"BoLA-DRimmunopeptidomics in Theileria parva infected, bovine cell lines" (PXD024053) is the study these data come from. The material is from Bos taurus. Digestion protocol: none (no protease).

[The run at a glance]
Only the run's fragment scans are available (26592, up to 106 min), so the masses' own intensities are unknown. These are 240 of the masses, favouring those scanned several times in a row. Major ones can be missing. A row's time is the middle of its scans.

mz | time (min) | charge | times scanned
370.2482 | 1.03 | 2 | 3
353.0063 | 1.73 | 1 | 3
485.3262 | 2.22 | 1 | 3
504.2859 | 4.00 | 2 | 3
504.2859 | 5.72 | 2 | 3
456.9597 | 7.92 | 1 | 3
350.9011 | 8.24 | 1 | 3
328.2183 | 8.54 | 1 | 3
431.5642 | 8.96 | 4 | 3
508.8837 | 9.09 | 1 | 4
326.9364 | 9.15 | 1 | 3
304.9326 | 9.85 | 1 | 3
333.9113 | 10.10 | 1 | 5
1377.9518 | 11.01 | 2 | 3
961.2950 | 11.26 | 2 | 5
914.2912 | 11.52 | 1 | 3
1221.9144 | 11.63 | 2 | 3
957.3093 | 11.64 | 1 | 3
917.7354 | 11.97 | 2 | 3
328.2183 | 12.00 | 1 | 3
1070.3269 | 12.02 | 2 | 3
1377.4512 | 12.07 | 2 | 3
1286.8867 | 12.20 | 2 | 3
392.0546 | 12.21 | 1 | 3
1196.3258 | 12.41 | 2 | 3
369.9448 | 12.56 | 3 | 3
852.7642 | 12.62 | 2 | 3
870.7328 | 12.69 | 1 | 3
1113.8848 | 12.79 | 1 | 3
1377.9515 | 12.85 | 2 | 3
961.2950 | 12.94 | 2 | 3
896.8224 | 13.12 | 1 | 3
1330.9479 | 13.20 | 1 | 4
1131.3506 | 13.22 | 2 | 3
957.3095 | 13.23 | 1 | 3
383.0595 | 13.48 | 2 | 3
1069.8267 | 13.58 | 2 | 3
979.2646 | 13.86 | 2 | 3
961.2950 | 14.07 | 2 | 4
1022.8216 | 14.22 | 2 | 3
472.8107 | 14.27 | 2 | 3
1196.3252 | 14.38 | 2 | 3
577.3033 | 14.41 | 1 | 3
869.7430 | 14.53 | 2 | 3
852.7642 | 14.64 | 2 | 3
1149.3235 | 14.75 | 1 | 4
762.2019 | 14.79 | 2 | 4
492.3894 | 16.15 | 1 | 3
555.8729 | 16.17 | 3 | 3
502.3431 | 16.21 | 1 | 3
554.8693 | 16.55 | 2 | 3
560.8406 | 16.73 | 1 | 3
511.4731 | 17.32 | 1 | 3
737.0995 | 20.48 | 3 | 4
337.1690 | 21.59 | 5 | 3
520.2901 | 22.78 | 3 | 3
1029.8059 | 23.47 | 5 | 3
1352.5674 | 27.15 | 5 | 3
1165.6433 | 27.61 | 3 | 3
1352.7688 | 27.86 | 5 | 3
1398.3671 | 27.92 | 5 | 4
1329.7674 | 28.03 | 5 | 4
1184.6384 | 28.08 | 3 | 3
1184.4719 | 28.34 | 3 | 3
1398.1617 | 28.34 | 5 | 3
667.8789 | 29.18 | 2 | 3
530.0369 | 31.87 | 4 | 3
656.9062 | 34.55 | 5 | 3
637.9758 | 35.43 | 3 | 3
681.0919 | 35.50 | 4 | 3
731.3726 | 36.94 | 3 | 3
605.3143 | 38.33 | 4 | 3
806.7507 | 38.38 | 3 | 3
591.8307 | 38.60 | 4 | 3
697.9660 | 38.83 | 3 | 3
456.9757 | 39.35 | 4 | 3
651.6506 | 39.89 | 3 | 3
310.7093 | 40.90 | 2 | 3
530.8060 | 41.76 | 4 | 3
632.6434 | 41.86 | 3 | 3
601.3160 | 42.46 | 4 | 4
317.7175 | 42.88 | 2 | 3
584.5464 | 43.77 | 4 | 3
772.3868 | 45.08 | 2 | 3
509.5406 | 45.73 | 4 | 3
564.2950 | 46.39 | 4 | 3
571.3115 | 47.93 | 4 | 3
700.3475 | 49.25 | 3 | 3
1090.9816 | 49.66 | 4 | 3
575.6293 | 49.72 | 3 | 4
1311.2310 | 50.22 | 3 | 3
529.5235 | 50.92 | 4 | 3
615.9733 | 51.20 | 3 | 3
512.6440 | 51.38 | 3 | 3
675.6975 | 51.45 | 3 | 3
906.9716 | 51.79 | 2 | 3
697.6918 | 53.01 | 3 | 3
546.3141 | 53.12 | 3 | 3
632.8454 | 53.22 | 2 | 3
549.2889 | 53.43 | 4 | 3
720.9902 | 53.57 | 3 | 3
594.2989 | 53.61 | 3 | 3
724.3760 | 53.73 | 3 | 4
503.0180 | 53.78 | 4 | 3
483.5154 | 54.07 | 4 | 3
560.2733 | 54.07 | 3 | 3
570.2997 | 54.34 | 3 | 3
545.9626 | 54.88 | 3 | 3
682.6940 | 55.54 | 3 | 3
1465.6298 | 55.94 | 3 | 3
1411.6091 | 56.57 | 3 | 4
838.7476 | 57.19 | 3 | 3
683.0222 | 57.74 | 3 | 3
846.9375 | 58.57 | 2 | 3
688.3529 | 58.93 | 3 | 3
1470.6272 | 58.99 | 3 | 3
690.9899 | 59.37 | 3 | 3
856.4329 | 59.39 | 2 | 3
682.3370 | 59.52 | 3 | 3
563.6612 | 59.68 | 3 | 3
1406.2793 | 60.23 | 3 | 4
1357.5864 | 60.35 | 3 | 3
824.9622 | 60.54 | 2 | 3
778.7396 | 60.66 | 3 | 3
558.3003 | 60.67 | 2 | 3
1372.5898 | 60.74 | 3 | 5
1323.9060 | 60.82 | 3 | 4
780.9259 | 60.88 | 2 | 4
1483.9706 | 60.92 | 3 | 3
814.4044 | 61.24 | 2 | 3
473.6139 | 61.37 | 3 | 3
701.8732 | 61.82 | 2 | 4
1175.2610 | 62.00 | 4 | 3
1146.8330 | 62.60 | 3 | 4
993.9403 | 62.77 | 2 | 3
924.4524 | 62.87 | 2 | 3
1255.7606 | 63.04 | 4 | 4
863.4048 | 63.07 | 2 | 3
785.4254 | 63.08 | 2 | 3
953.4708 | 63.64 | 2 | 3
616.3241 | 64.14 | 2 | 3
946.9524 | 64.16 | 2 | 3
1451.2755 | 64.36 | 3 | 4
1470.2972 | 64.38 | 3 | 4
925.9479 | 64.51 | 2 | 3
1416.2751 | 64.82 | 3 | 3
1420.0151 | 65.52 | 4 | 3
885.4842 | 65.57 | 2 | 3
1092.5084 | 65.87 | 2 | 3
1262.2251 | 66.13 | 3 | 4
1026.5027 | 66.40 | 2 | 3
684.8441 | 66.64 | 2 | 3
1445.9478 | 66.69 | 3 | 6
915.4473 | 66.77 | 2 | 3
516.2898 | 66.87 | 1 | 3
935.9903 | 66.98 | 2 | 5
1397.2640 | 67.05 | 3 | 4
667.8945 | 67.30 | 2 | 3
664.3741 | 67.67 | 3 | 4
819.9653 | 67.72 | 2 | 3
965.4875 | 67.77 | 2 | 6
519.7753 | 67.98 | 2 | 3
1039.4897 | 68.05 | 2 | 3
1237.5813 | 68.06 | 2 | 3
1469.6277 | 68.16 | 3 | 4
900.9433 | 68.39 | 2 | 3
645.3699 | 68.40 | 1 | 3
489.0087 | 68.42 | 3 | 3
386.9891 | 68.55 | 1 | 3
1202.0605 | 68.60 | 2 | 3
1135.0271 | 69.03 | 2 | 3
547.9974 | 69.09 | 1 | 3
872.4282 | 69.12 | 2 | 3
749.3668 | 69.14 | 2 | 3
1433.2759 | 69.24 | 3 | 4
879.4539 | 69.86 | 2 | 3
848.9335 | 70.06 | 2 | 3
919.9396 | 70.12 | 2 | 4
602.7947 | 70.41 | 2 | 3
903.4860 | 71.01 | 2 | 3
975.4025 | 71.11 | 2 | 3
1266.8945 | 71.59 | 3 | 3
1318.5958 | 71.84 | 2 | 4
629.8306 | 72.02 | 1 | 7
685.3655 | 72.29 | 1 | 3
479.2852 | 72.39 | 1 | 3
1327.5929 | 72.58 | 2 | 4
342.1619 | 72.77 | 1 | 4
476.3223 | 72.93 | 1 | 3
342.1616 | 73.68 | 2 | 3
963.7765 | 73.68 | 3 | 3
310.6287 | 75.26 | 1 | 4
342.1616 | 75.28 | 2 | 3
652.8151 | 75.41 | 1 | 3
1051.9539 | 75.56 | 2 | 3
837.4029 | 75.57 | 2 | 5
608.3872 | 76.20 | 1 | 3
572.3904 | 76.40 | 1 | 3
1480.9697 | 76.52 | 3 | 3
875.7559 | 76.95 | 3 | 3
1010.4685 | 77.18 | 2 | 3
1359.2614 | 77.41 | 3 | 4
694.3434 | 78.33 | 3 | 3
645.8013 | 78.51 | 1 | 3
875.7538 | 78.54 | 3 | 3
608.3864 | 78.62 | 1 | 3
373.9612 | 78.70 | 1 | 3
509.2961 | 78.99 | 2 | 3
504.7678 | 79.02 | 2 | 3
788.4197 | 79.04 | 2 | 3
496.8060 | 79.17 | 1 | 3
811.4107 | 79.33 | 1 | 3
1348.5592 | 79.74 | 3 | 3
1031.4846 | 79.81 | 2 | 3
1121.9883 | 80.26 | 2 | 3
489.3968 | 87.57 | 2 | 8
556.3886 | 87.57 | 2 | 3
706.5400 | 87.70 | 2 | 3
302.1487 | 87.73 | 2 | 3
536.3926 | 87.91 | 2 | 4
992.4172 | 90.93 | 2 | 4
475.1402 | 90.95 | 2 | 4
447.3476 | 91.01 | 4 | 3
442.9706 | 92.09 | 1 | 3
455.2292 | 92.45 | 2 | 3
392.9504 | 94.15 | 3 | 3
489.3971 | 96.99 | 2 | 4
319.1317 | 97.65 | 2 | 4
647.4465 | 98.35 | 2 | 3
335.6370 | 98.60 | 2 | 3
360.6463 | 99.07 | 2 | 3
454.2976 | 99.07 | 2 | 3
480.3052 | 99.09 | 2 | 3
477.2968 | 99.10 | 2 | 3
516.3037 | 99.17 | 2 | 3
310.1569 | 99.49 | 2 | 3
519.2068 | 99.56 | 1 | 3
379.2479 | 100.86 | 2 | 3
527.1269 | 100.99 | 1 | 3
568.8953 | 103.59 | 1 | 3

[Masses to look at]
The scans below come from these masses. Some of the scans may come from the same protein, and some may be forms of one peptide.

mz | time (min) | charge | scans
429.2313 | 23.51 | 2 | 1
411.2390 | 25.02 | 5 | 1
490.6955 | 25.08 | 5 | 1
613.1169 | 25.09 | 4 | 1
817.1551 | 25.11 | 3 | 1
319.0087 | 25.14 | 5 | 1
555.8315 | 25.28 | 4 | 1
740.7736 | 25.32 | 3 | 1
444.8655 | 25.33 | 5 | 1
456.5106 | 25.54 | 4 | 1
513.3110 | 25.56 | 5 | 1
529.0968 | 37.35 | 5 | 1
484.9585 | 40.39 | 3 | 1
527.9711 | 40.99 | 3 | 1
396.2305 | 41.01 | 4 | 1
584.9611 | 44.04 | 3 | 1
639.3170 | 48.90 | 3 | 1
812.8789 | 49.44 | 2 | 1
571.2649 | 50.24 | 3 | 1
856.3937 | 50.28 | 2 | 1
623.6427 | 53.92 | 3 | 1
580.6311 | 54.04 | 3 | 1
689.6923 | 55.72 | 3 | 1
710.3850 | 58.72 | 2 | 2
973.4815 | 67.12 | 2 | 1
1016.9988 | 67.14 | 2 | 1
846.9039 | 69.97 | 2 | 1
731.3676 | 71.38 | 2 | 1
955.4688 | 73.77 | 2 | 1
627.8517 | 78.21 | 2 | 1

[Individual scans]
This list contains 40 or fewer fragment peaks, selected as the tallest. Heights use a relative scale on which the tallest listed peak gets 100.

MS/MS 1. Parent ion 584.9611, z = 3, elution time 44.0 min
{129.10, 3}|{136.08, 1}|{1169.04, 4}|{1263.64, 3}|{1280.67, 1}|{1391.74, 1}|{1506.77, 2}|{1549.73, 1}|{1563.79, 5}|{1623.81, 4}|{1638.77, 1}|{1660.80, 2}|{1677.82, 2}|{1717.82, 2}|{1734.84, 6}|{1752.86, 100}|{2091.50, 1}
Sequence: EIREAFRVFDKDGNG
Match confidence: 0.90
Other candidates: none found
Protein: Calmodulin (CALM, P62157)
Ion assignments:
b10: 1263.64
b11: 1391.74
b12: 1506.77
b13: 1563.79
y14: 1623.81
b14-NH3: 1660.80
b14: 1677.82
precursor: 1752.86

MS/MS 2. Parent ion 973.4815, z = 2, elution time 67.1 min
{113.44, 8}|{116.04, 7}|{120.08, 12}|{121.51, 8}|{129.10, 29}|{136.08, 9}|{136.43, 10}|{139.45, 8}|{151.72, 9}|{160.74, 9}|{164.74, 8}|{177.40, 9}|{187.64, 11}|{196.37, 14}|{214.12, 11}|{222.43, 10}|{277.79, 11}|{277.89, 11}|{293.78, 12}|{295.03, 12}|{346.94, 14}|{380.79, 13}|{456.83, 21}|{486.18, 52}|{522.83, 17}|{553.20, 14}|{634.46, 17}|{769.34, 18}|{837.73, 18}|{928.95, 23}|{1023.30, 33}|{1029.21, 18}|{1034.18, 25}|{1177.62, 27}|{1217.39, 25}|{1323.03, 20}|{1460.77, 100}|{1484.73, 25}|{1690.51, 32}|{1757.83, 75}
Sequence: GPSEDPSVNFLKNVGESVA
Match confidence: 0.90
Other candidates: none found
Protein: Sequestosome 1 (SQSTM1, A0A3Q1LVE4)
Ion assignments:
imm(F): 120.08
a3: 214.12
b5: 486.18
b8: 769.34
b18++: 928.95
y11: 1177.62
y14: 1460.77
b14: 1484.73
b17: 1757.83

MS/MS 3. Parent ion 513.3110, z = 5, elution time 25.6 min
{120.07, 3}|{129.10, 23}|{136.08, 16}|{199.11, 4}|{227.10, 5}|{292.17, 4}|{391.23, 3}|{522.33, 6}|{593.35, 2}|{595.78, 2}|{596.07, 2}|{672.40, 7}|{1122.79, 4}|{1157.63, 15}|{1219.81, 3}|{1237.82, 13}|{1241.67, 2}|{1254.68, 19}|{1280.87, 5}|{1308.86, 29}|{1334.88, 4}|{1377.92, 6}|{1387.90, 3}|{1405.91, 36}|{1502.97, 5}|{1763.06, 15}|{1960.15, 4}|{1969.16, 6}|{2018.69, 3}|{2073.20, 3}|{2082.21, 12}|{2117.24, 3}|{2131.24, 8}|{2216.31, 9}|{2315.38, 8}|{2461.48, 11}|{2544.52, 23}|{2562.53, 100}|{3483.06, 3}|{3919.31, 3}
Sequence: LKRLRKAKKDAPPMEKPEVVKT
Match confidence: 0.99
Other candidates: none found
Protein: Small ribosomal subunit protein uS19 (RPS15, Q56K10)
Ion assignments:
y1: 120.07
PE-CO internal: 199.11
PE internal: 227.10
y6: 672.40
b9: 1122.79
y10: 1157.63
b10-H2O: 1219.81
b10: 1237.82
y11: 1254.68
a11: 1280.87
b11: 1308.86
a12: 1377.92
b12-H2O: 1387.90
b12: 1405.91
b13: 1502.97
b15: 1763.06
b18: 2117.24
b19: 2216.31
b20: 2315.38
precursor: 2562.53

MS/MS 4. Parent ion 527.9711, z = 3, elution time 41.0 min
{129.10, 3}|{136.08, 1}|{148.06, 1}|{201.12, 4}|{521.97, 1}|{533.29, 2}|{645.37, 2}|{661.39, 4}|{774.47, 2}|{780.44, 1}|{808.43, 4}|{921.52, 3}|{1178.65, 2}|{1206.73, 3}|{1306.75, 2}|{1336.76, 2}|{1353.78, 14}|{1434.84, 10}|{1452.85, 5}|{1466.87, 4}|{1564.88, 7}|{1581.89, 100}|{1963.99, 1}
Sequence: DIFRIYIKEKKE
Match confidence: 0.99
Other candidates: none found
Protein: Sequestosome 1 (SQSTM1, A0A3Q1LVE4)
Ion assignments:
imm(Y): 136.08
y1: 148.06
a2: 201.12
precursor-H2O+++: 521.97
y4: 533.29
b5: 645.37
y5: 661.39
y6: 774.47
a6: 780.44
b6: 808.43
b7: 921.52
b9: 1178.65
b10: 1306.75
y10-NH3: 1336.76
y10: 1353.78
b11: 1434.84
y11: 1466.87
precursor: 1581.89

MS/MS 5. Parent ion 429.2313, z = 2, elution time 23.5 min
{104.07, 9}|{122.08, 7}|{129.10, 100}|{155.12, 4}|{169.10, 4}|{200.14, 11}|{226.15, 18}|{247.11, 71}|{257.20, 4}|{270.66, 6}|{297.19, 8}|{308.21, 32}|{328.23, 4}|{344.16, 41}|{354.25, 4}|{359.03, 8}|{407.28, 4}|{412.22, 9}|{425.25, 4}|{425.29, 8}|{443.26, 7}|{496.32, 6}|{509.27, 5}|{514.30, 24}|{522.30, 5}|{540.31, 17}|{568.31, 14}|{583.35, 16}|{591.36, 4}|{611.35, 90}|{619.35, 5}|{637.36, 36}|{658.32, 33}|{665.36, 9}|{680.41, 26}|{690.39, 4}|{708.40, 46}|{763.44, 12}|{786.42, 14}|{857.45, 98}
Sequence: AKKDAPPM
Match confidence: 0.95
Other candidates: none found
Protein: Small ribosomal subunit protein uS19 (RPS15, Q56K10)
Ion assignments:
AP internal: 169.10
b2: 200.14
y2: 247.11
KK internal: 257.20
b3: 328.23
y3: 344.16
KDAP internal: 412.22
b4-H2O: 425.25
b4: 443.26
b5: 514.30
a6: 583.35
b6: 611.35
y6: 658.32
a7: 680.41
b7-H2O: 690.39
b7: 708.40
y7: 786.42
precursor: 857.45

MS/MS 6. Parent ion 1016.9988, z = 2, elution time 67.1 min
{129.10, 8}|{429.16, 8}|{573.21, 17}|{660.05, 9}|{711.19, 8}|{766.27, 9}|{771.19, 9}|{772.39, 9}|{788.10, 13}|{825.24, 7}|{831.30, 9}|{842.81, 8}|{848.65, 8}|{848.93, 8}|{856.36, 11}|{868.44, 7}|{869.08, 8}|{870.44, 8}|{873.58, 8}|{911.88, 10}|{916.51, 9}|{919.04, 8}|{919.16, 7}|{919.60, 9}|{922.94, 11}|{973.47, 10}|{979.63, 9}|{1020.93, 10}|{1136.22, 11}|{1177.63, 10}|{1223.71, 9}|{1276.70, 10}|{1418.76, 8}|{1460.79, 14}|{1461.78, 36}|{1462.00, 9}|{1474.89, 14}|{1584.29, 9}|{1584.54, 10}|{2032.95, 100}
Compared with scan 2, the neutral mass is about 87.03 Da heavier. Recurring here: that scan's y11 and y14. Moved by the same mass: scan 2's b5 to 573.21 (b6 here), b8 to 856.36 (b9 here).
Sequence: SGPSEDPSVNFLKNVGESVA
Match confidence: 0.90
Other candidates: none found
Protein: Sequestosome 1 (SQSTM1, A0A3Q1LVE4)
Ion assignments:
b6: 573.21
b9: 856.36
y9: 916.51
b18++: 922.94
y19++: 973.47
y11: 1177.63
y12: 1276.70
y14: 1460.79

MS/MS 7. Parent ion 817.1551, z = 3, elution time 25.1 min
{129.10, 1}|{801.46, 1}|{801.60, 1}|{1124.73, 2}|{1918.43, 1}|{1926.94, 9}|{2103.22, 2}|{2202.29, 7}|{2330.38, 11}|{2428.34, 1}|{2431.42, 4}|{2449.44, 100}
Relative to scan 3, the neutral mass is about 113.08 Da lighter. Moved by the same mass: scan 3's b10 to 1124.73 (b9 here), b19 to 2103.22 (b18 here), b20 to 2202.29 (b19 here).
Sequence: KRLRKAKKDAPPMEKPEVVKT
Match confidence: 0.60
Other candidates: none found
Protein: Small ribosomal subunit protein uS19 (RPS15, Q56K10), if the peptide is right
Ion assignments:
b9: 1124.73
b18: 2103.22
b19: 2202.29
b20: 2330.38
precursor: 2449.44

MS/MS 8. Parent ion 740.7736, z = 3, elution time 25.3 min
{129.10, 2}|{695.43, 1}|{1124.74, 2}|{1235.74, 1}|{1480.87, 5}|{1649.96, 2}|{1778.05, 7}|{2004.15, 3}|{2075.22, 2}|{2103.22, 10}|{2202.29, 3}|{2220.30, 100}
Sequence: KRLRKAKKDAPPMEKPEVV
Match confidence: 0.90
Other candidates: none found
Protein: Small ribosomal subunit protein uS19 (RPS15, Q56K10)
Ion assignments:
b9: 1124.74
b14: 1649.96
b15: 1778.05
b17: 2004.15
a18: 2075.22
b18: 2103.22
precursor: 2220.30

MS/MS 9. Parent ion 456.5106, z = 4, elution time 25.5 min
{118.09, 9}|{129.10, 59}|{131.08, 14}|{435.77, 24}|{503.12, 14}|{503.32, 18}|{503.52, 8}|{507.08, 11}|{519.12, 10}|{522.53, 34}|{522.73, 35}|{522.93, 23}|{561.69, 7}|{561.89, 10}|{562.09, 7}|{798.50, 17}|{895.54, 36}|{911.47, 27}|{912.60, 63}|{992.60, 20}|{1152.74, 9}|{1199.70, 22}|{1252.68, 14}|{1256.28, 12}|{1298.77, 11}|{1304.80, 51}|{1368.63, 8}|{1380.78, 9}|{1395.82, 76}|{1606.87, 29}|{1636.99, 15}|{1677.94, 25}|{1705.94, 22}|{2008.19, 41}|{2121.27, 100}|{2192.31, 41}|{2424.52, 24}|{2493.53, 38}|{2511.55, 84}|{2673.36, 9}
Compared with scan 8, this peptide measures about 397.29 Da lighter. Shifted by that mass: scan 8's b14 to 1252.68 (b11 here), b15 to 1380.78 (b12 here), b17 to 1606.87 (b14 here), b18 to 1705.94 (b15 here).
Sequence: RKAKKDAPPMEKPEVV
Match confidence: 0.90
Other candidates: none found
Protein: Small ribosomal subunit protein uS19 (RPS15, Q56K10)
Ion assignments:
y1: 118.09
b7: 798.50
b8: 895.54
b9: 992.60
b11: 1252.68
b12: 1380.78
b14: 1606.87
a15: 1677.94
b15: 1705.94

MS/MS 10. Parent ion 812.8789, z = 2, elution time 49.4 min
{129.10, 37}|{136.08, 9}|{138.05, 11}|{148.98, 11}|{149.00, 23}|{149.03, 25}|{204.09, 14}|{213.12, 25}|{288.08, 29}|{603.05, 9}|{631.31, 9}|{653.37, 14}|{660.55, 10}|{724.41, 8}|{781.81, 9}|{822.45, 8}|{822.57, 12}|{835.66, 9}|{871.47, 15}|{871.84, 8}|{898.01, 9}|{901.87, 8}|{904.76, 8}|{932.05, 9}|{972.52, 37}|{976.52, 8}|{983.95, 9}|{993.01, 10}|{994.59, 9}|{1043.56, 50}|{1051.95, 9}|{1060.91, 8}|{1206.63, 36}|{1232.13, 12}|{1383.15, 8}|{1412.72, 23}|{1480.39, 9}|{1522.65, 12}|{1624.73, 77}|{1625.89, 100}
Sequence: GDDMYATFAHIQQK
Match confidence: 0.99
Other candidates: none found
Protein: Mucolipin TRP cation channel 2 (MCOLN2, A0AAA9TQB6)
Ion assignments:
y1-H2O: 129.10
imm(Y): 136.08
b3: 288.08
y5: 653.37
y6: 724.41
y7: 871.47
y8: 972.52
y9: 1043.56
y10: 1206.63
precursor: 1624.73

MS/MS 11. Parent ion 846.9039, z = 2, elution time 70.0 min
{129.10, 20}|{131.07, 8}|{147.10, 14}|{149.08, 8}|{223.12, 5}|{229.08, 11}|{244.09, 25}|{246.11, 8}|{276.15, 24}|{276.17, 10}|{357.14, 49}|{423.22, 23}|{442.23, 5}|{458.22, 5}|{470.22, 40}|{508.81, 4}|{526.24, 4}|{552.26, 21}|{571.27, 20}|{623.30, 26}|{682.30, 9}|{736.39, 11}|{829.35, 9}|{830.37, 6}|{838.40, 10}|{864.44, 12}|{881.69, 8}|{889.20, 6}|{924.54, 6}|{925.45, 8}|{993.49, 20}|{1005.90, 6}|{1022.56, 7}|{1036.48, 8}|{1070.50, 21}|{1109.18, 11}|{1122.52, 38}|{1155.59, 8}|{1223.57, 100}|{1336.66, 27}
Sequence: [Acetyl]-ADQLTEEQIAEFKE
Match confidence: 0.99
Other candidates: none found
Protein: Calmodulin (CALM, P62157)
Ion assignments:
b2: 229.08
DQ internal: 244.09
y2: 276.15
FK internal: 276.17
b3: 357.14
y3: 423.22
a4: 442.23
DQLT internal: 458.22
b4: 470.22
y4: 552.26
b5: 571.27
y5: 623.30
b6-H2O: 682.30
y6: 736.39
b7: 829.35
y7: 864.44
y8: 993.49
b9: 1070.50
y9: 1122.52
y10: 1223.57
y11: 1336.66

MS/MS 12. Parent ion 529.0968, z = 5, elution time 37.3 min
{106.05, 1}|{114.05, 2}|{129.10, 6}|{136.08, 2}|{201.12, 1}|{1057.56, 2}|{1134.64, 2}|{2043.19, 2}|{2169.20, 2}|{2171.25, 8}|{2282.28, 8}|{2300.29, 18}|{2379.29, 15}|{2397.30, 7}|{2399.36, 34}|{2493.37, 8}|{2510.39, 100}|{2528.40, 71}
Sequence: [Acetyl]-AEVEQKKKRTFRKFTYRGVDL
Match confidence: 0.90
Other candidates: none found
Protein: Small ribosomal subunit protein uS19 (RPS15, Q56K10)
Ion assignments:
b1: 114.05
imm(Y): 136.08
y16: 2043.19
y17: 2171.25
y18-H2O: 2282.28
y18: 2300.29
y19: 2399.36
y20: 2528.40

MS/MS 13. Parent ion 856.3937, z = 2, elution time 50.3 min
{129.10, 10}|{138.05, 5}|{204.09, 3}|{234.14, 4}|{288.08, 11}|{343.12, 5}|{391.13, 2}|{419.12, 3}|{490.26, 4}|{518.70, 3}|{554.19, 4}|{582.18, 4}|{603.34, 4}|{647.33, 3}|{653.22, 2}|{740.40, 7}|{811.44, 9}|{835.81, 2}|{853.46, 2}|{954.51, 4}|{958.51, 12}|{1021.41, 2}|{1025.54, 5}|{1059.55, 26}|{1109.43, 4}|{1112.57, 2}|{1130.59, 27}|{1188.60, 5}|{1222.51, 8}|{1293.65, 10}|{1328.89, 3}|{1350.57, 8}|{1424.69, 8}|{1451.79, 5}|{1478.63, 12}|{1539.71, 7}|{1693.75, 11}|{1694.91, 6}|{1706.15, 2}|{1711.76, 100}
Relative to scan 10, this peptide measures about 87.03 Da heavier. Recurring here: scan 10's b3. Moved by the same mass: that scan's y5 to 740.40 (y6 here), y6 to 811.44 (y7 here), y7 to 958.51 (y8 here), y8 to 1059.55 (y9 here), y9 to 1130.59 (y10 here).
Sequence: GDDMYATFAHIQQKS
Match confidence: 0.99
Other candidates: none found
Protein: Mucolipin TRP cation channel 2 (MCOLN2, A0AAA9TQB6)
Ion assignments:
y2: 234.14
b3: 288.08
a4: 391.13
b4: 419.12
y4: 490.26
a5: 554.19
b5: 582.18
y5: 603.34
y11++: 647.33
b6: 653.22
y6: 740.40
y7: 811.44
y8: 958.51
y9: 1059.55
b10: 1109.43
y10-H2O: 1112.57
y10: 1130.59
b11: 1222.51
y11: 1293.65
b12: 1350.57
y12: 1424.69
b13: 1478.63
y13: 1539.71
precursor: 1711.76

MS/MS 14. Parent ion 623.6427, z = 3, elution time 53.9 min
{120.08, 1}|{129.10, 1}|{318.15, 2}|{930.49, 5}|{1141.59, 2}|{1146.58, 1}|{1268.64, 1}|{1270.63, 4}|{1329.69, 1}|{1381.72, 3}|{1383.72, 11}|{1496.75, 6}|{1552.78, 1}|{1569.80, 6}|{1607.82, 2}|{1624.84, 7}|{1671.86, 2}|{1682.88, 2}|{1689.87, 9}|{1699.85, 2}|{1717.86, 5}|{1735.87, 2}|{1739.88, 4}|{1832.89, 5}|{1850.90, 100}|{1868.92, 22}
Sequence: EDKDLYIRWKGPSFD
Match confidence: 0.90
Other candidates: none found
Protein: Dipeptidyl peptidase 3 (DPP3, A0AAA9T7D8)
Ion assignments:
imm(F): 120.08
y10: 1268.64
b10-H2O: 1329.69
y11: 1381.72
y12: 1496.75
y13-NH3: 1607.82
y13: 1624.84
b14-H2O: 1717.86
b14: 1735.87
y14: 1739.88
precursor: 1868.92

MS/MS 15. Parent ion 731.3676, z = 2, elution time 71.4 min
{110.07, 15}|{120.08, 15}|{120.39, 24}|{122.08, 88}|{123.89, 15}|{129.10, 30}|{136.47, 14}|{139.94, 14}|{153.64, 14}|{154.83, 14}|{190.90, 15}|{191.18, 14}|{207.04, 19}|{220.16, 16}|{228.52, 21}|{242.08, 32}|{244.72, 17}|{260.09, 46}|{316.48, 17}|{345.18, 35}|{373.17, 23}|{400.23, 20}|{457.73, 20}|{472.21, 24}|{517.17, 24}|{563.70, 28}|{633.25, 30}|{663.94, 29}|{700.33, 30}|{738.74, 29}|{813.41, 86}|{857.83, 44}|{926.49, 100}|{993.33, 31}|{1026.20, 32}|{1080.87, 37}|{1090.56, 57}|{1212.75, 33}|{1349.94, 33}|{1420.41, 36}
Sequence: DSGLYILEVTSHAG
Match confidence: 0.90
Other candidates: none found
Protein: CD244 molecule (CD244, A0A3Q1MLQ3)
Ion assignments:
imm(H): 110.07
b3-H2O: 242.08
b3: 260.09
a4: 345.18
b4: 373.17
y5: 472.21
y7: 700.33
y8: 813.41
y9: 926.49

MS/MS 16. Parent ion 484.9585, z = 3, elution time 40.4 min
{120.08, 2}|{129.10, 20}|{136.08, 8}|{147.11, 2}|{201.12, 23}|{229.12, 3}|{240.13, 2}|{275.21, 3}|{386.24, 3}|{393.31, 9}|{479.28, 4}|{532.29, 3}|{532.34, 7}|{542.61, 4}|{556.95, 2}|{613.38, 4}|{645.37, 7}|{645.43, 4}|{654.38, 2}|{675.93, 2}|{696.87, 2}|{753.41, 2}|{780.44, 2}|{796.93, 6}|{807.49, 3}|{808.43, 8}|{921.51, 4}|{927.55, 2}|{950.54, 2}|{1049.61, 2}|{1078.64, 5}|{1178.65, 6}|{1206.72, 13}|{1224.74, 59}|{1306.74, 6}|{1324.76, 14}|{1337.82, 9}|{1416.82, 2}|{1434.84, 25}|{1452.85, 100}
Relative to scan 4, this peptide measures about 129.04 Da lighter. Recurring here: that scan's b5, b6, b7, b9 and b10. Moved by the same mass: scan 4's y5 to 532.34 (y4 here), y6 to 645.43 (y5 here), y10 to 1224.74 (y9 here), y11 to 1337.82 (y10 here).
Sequence: DIFRIYIKEKK
Match confidence: 0.99
Other candidates: none found
Protein: Sequestosome 1 (SQSTM1, A0A3Q1LVE4)
Ion assignments:
imm(F): 120.08
y1-H2O: 129.10
imm(Y): 136.08
y1: 147.11
a2: 201.12
b2: 229.12
y2: 275.21
y3-H2O: 386.24
precursor-NH3+++: 479.28
b4: 532.29
y4: 532.34
b5: 645.37
y5: 645.43
a6: 780.44
b6: 808.43
b7: 921.51
b8: 1049.61
b9: 1178.65
y9-H2O: 1206.72
y9: 1224.74
b10: 1306.74
y10: 1337.82
precursor: 1452.85

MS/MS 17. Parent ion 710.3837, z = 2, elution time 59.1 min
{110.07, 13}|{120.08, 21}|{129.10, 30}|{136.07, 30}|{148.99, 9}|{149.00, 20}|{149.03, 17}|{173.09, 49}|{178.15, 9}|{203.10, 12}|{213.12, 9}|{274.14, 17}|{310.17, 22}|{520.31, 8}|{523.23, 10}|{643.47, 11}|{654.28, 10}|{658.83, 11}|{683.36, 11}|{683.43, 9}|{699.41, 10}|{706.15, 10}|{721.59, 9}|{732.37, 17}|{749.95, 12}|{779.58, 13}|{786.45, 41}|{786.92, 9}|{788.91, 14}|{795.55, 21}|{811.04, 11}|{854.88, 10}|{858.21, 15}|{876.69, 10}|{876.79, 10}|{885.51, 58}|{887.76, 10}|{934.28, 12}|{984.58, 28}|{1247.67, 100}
Sequence: SGGSFVVSIRSGLPG
Match confidence: 0.90
Other candidates: none found
Protein: P3 protein (SLC10A3, Q0V8N6)
Ion assignments:
imm(F): 120.08
y2: 173.09
y7: 699.41
y8: 786.45
y9: 885.51
y10: 984.58
b13: 1247.67

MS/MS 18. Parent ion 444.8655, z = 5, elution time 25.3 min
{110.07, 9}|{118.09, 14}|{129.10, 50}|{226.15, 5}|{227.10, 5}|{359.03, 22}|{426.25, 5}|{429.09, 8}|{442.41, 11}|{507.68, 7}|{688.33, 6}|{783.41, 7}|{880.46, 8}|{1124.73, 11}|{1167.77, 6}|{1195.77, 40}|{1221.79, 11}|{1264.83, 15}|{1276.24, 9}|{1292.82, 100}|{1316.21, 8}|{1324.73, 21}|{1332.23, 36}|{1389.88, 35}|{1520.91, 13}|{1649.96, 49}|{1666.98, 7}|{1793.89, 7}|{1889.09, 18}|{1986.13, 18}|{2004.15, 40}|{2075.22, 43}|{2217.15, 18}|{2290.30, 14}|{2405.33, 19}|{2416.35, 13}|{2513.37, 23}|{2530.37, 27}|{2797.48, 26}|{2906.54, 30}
The same neutral mass as scan 8, in a different charge state and at about the same time. Recurring here: scan 8's b9, b14 and b17.
Sequence: KRLRKAKKDAPPMEKPEVV
Match confidence: 0.90
Other candidates: none found
Protein: Small ribosomal subunit protein uS19 (RPS15, Q56K10)
Ion assignments:
y1: 118.09
b9: 1124.73
a10: 1167.77
b10: 1195.77
a11: 1264.83
b11: 1292.82
b12: 1389.88
b13: 1520.91
b14: 1649.96
b17-H2O: 1986.13
b17: 2004.15

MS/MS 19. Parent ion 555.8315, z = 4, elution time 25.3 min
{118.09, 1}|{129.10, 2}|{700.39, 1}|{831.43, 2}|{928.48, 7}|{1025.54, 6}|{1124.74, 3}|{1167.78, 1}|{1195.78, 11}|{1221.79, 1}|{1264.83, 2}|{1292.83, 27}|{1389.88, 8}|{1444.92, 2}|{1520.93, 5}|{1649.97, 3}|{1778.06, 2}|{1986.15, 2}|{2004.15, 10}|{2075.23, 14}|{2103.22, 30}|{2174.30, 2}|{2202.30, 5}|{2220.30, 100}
Same neutral mass as scan 8, at another charge and at about the same time. Shared peaks include that scan's b9, b14, b15, b17 and b18.
Sequence: KRLRKAKKDAPPMEKPEVV
Match confidence: 0.99
Other candidates: none found
Protein: Small ribosomal subunit protein uS19 (RPS15, Q56K10)
Ion assignments:
y1: 118.09
y6: 700.39
y7: 831.43
y8: 928.48
y9: 1025.54
b9: 1124.74
a10: 1167.78
b10: 1195.78
a11: 1264.83
b11: 1292.83
b12: 1389.88
b13: 1520.93
b14: 1649.97
b15: 1778.06
b17-H2O: 1986.15
b17: 2004.15
a18: 2075.23
b18: 2103.22
precursor: 2220.30

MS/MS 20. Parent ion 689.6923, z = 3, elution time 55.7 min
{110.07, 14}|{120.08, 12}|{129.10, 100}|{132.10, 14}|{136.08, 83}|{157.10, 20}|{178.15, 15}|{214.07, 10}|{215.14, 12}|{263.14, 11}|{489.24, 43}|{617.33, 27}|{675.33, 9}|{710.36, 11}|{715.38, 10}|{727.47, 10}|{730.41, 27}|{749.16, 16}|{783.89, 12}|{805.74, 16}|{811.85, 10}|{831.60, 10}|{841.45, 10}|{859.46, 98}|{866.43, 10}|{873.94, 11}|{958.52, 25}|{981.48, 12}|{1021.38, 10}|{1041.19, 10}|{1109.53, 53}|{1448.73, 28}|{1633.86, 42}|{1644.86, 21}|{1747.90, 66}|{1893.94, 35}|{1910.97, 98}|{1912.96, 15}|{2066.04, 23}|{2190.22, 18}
Sequence: GVYNGKTFNQVEIKPEMI
Match confidence: 0.99
Other candidates: none found
Protein: Small ribosomal subunit protein uS19 (RPS15, Q56K10)
Ion assignments:
imm(F): 120.08
a2: 129.10
y1: 132.10
imm(Y): 136.08
b2: 157.10
y2: 263.14
y4: 489.24
y5: 617.33
y6: 730.41
y7-H2O: 841.45
y7: 859.46
y8: 958.52
b9: 981.48
b10: 1109.53
y12: 1448.73
y14: 1633.86
y15: 1747.90
y16-NH3: 1893.94
y16: 1910.97

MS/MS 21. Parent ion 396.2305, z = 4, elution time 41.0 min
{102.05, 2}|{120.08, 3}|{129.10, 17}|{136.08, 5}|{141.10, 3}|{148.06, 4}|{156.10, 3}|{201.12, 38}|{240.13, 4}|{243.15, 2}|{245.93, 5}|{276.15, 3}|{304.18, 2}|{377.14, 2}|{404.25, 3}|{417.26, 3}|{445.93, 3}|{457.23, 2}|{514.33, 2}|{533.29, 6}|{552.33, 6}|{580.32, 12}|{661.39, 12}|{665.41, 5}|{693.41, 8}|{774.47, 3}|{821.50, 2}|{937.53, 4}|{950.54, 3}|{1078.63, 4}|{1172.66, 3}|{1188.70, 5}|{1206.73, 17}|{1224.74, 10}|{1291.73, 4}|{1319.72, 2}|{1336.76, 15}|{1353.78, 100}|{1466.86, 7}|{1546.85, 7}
Same neutral mass as scan 4, in a different charge state and at about the same time. Shared peaks include scan 4's y1, y4, y5, y6, y10 and y11.
Sequence: DIFRIYIKEKKE
Match confidence: 0.99
Other candidates: none found
Protein: Sequestosome 1 (SQSTM1, A0A3Q1LVE4)
Ion assignments:
imm(E): 102.05
imm(F): 120.08
imm(Y): 136.08
y1: 148.06
a2: 201.12
y2: 276.15
FR internal: 304.18
y3: 404.25
IFR internal: 417.26
KEKK internal: 514.33
y4: 533.29
FRIY internal: 580.32
y5: 661.39
y6: 774.47
y7: 937.53
y9-H2O: 1188.70
y10-NH3: 1336.76
y10: 1353.78
y11: 1466.86

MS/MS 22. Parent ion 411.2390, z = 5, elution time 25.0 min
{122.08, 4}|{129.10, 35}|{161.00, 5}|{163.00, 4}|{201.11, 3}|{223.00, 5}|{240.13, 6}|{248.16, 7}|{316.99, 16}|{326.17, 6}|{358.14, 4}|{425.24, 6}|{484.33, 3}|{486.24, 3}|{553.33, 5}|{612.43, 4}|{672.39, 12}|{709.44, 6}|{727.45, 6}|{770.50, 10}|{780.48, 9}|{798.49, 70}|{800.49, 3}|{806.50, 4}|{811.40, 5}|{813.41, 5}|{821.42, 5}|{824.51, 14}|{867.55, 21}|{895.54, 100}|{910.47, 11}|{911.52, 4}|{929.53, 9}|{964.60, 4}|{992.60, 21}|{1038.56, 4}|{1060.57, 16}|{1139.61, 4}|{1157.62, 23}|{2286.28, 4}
Relative to scan 9, the neutral mass is about 229.15 Da heavier. The peaks in common include that scan's b7, b8 and b9.
Sequence: RKAKKDAPPMEKPEVVKT
Match confidence: 0.99
Other candidates: none found
Protein: Small ribosomal subunit protein uS19 (RPS15, Q56K10)
Ion assignments:
y2: 248.16
PEV internal: 326.17
PME internal: 358.14
PEVV internal: 425.24
b4: 484.33
PMEK internal: 486.24
PEVVK internal: 553.33
b5: 612.43
y6: 672.39
b6-H2O: 709.44
b6: 727.45
a7: 770.50
b7-H2O: 780.48
b7: 798.49
y7: 800.49
a8: 867.55
b8: 895.54
y8-H2O: 911.52
y8: 929.53
a9: 964.60
b9: 992.60
y9: 1060.57
y10-H2O: 1139.61
y10: 1157.62

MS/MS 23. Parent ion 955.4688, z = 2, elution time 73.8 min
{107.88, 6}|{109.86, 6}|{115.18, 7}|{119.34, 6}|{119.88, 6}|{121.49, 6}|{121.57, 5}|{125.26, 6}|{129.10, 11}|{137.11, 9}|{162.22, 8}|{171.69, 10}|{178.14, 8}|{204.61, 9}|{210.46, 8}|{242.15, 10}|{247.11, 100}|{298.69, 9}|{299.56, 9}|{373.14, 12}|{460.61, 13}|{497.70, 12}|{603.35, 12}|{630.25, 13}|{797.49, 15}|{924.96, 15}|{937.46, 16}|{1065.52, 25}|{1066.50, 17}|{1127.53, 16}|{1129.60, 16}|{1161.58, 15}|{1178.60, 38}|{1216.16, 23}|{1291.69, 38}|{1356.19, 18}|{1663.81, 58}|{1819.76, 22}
Sequence: ELSDIIHEQIIQEDPM
Match confidence: 0.90
Other candidates: none found
Protein: Dedicator of cytokinesis 11 (DOCK11, A0AAA9SFY1)
Ion assignments:
QI internal: 242.15
y2: 247.11
QED internal: 373.14
b8: 937.46
b9: 1065.52
b10-NH3: 1161.58
b10: 1178.60
b11: 1291.69
b14: 1663.81

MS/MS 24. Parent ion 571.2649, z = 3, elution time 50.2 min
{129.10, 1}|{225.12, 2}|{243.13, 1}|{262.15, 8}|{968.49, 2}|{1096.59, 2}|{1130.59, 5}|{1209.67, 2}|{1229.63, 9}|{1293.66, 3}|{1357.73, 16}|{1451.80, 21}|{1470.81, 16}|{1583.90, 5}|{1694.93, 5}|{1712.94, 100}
Sequence: GDDMYATFAHIQQKS
Match confidence: 0.60
Other candidates: none found
Protein: Mucolipin TRP cation channel 2 (MCOLN2, A0AAA9TQB6), if the peptide is right
Ion assignments:
y10: 1130.59
y11: 1293.66

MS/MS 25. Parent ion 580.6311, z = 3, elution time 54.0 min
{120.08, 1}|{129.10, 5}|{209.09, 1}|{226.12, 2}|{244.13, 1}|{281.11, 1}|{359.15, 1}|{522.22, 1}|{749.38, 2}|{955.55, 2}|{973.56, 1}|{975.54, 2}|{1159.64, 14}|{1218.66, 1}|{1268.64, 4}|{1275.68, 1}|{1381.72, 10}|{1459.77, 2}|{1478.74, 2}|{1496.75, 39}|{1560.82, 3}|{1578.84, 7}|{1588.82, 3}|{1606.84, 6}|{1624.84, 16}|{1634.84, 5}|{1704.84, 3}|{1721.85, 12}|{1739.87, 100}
Against scan 14, the neutral mass is about 129.03 Da lighter. Recurring here: that scan's y10, y11, y12 and y13. Moved by the same mass: scan 14's b14 to 1606.84 (b13 here).
Sequence: DKDLYIRWKGPSFD
Match confidence: 0.99
Other candidates: none found
Protein: Dipeptidyl peptidase 3 (DPP3, A0AAA9T7D8)
Ion assignments:
imm(F): 120.08
b2-H2O: 226.12
b2: 244.13
y2: 281.11
b3: 359.15
y5: 522.22
b9: 1218.66
y10: 1268.64
b10: 1275.68
y11: 1381.72
b12: 1459.77
y12-H2O: 1478.74
y12: 1496.75
a13: 1578.84
b13-H2O: 1588.82
b13: 1606.84
y13: 1624.84
precursor: 1739.87

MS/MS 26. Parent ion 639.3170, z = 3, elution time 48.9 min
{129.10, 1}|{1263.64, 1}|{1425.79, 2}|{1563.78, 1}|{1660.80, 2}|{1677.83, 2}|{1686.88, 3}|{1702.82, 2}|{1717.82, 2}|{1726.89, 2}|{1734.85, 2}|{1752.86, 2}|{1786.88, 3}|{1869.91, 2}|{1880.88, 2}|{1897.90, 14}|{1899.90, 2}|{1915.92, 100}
Compared with scan 1, the neutral mass is about 163.07 Da heavier. Shared peaks include scan 1's b10, b13 and b14. Moved by the same mass: scan 1's y14 to 1786.88 (y15 here).
Sequence: EIREAFRVFDKDGNGY
Match confidence: 0.90
Other candidates: none found
Protein: Calmodulin (CALM, P62157)
Ion assignments:
b10: 1263.64
b13: 1563.78
b14-NH3: 1660.80
b14: 1677.83
b15-NH3: 1717.82
b15: 1734.85
y15: 1786.88
precursor: 1915.92

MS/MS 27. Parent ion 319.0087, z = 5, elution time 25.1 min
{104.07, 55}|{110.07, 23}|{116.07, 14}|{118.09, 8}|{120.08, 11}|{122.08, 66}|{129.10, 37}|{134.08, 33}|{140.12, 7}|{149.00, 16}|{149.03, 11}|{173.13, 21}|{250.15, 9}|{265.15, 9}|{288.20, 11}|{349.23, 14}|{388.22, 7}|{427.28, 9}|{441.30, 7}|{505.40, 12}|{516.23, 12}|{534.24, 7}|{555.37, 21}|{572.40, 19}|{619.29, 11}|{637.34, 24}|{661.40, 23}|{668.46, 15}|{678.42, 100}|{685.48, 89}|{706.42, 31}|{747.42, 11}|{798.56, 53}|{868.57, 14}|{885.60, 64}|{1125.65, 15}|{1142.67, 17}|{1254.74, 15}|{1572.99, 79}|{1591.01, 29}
Sequence: RRKQHSLLKRLR
Match confidence: 0.99
Other candidates: none found
Protein: Small ribosomal subunit protein uS19 (RPS15, Q56K10)
Ion assignments:
imm(H): 110.07
b6+++: 265.15
y2: 288.20
b6-H2O++: 388.22
y3-NH3: 427.28
b3: 441.30
y4-NH3: 555.37
y4: 572.40
y5-NH3: 668.46
a5: 678.42
y5: 685.48
b5: 706.42
y6: 798.56
y7-NH3: 868.57
y7: 885.60
precursor: 1591.01

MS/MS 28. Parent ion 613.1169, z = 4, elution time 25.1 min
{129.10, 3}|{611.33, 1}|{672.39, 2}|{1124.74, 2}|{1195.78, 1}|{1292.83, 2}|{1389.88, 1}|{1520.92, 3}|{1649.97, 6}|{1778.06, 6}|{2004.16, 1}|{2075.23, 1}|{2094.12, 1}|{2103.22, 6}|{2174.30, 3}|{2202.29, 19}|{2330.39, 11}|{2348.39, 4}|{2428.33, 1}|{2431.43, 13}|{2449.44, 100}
Relative to scan 3, the neutral mass is about 113.08 Da lighter. The peaks in common include that scan's y6. Shifted by that mass: scan 3's b10 to 1124.74 (b9 here), b11 to 1195.78 (b10 here), b12 to 1292.83 (b11 here), b13 to 1389.88 (b12 here), b15 to 1649.97 (b14 here).
Sequence: KRLRKAKKDAPPMEKPEVVKT
Match confidence: 0.99
Other candidates: none found
Protein: Small ribosomal subunit protein uS19 (RPS15, Q56K10)
Ion assignments:
y6: 672.39
b9: 1124.74
b10: 1195.78
b11: 1292.83
b12: 1389.88
b13: 1520.92
b14: 1649.97
b15: 1778.06
b17: 2004.16
a18: 2075.23
b18: 2103.22
a19: 2174.30
b19: 2202.29
b20: 2330.39
precursor: 2449.44

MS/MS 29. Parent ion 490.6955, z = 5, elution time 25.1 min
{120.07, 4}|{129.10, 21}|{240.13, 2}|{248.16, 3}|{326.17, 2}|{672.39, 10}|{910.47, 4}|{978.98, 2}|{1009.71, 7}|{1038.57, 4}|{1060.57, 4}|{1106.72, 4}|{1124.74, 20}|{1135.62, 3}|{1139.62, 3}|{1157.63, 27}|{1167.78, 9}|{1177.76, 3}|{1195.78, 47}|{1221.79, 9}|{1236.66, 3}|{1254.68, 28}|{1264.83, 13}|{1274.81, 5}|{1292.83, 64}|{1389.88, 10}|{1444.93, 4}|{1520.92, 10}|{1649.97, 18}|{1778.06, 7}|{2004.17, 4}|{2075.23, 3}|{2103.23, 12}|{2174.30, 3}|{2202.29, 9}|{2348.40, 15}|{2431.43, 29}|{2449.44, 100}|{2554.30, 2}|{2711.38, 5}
Same neutral mass as scan 28, at another charge and at about the same time. Shared peaks include scan 28's b12, b13, b14, b15, b17, b18, b19 and y6.
Sequence: KRLRKAKKDAPPMEKPEVVKT
Match confidence: 0.99
Other candidates: none found
Protein: Small ribosomal subunit protein uS19 (RPS15, Q56K10)
Ion assignments:
y1: 120.07
y2: 248.16
PEV internal: 326.17
y6: 672.39
b8: 1009.71
y9: 1060.57
b9-H2O: 1106.72
b9: 1124.74
y10-H2O: 1139.62
y10: 1157.63
a10: 1167.78
b10-H2O: 1177.76
b10: 1195.78
y11-H2O: 1236.66
y11: 1254.68
a11: 1264.83
b11: 1292.83
b12: 1389.88
b13: 1520.92
b14: 1649.97
b15: 1778.06
b17: 2004.17
a18: 2075.23
b18: 2103.23
a19: 2174.30
b19: 2202.29
precursor: 2449.44

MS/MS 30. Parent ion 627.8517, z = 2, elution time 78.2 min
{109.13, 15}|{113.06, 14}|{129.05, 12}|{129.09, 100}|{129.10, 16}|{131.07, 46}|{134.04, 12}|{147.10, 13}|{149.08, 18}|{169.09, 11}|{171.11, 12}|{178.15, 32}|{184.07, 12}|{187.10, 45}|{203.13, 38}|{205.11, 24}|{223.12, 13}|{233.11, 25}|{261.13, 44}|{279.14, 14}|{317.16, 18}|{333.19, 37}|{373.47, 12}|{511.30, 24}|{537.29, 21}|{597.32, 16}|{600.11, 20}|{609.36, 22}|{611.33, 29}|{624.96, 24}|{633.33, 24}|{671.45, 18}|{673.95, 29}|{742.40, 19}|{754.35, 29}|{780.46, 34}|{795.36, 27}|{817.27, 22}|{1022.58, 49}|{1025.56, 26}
Sequence: VAAALSPLGIEVD
Match confidence: 0.90
Other candidates: none found
Protein: Sequestosome 1 (SQSTM1, A0A3Q1LVE4)
Ion assignments:
y1: 134.04
b2: 171.11
y2: 233.11
y7: 742.40
b9: 780.46
b11: 1022.58

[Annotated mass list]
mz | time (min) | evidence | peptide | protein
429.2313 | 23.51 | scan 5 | AKKDAPPM | RPS15
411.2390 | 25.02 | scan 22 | RKAKKDAPPMEKPEVVKT | RPS15
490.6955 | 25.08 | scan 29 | KRLRKAKKDAPPMEKPEVVKT | RPS15
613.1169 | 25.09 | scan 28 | KRLRKAKKDAPPMEKPEVVKT | RPS15
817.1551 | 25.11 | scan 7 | KRLRKAKKDAPPMEKPEVVKT (uncertain) | RPS15, if the peptide is right
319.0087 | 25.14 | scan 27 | RRKQHSLLKRLR | RPS15
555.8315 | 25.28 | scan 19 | KRLRKAKKDAPPMEKPEVV | RPS15
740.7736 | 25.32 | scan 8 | KRLRKAKKDAPPMEKPEVV | RPS15
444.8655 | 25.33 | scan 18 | KRLRKAKKDAPPMEKPEVV | RPS15
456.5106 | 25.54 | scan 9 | RKAKKDAPPMEKPEVV | RPS15
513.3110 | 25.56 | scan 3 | LKRLRKAKKDAPPMEKPEVVKT | RPS15
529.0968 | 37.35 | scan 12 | [Acetyl]-AEVEQKKKRTFRKFTYRGVDL | RPS15
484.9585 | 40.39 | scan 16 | DIFRIYIKEKK | SQSTM1
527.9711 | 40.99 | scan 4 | DIFRIYIKEKKE | SQSTM1
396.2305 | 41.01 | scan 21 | DIFRIYIKEKKE | SQSTM1
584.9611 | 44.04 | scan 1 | EIREAFRVFDKDGNG | CALM
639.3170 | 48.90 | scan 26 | EIREAFRVFDKDGNGY | CALM
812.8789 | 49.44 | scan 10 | GDDMYATFAHIQQK | MCOLN2
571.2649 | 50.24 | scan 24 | GDDMYATFAHIQQKS (uncertain) | MCOLN2, if the peptide is right
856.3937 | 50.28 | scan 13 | GDDMYATFAHIQQKS | MCOLN2
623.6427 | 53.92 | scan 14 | EDKDLYIRWKGPSFD | DPP3
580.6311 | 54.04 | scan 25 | DKDLYIRWKGPSFD | DPP3
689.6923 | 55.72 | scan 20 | GVYNGKTFNQVEIKPEMI | RPS15
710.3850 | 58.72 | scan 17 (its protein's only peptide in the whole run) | SGGSFVVSIRSGLPG | SLC10A3 (rests on one peptide)
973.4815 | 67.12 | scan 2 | GPSEDPSVNFLKNVGESVA | SQSTM1
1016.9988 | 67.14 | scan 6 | SGPSEDPSVNFLKNVGESVA | SQSTM1
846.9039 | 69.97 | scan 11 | [Acetyl]-ADQLTEEQIAEFKE | CALM
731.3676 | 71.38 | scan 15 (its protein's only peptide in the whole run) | DSGLYILEVTSHAG | CD244 (rests on one peptide)
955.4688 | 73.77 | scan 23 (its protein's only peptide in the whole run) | ELSDIIHEQIIQEDPM | DOCK11 (rests on one peptide)
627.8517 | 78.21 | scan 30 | VAAALSPLGIEVD | SQSTM1

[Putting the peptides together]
- Scans 1, 11 and 26: 3 peptides of Calmodulin (CALM, P62157). These scans cover residues 2-15 and 85-100 of its 149 residues.
- Scans 2, 4, 6, 16, 21 and 30: 5 peptides of Sequestosome 1 (SQSTM1, A0A3Q1LVE4). These scans cover residues 93-104 and 226-256 of its 442 residues.
- Scans 3, 5, 8, 9, 12, 18, 19, 20, 22, 27, 28 and 29: 9 peptides of Small ribosomal subunit protein uS19 (RPS15, Q56K10). These scans cover residues 2-22, 50-78 and 95-112 of its 145 residues. Scan 7 may belong here too.
- Scans 10 and 13: 2 peptides of Mucolipin TRP cation channel 2 (MCOLN2, A0AAA9TQB6). These scans cover residues 462-476 of its 588 residues. Scan 24 may belong here too.
- Scans 14 and 25: 2 peptides of Dipeptidyl peptidase 3 (DPP3, A0AAA9T7D8). These scans cover residues 450-464 of its 750 residues.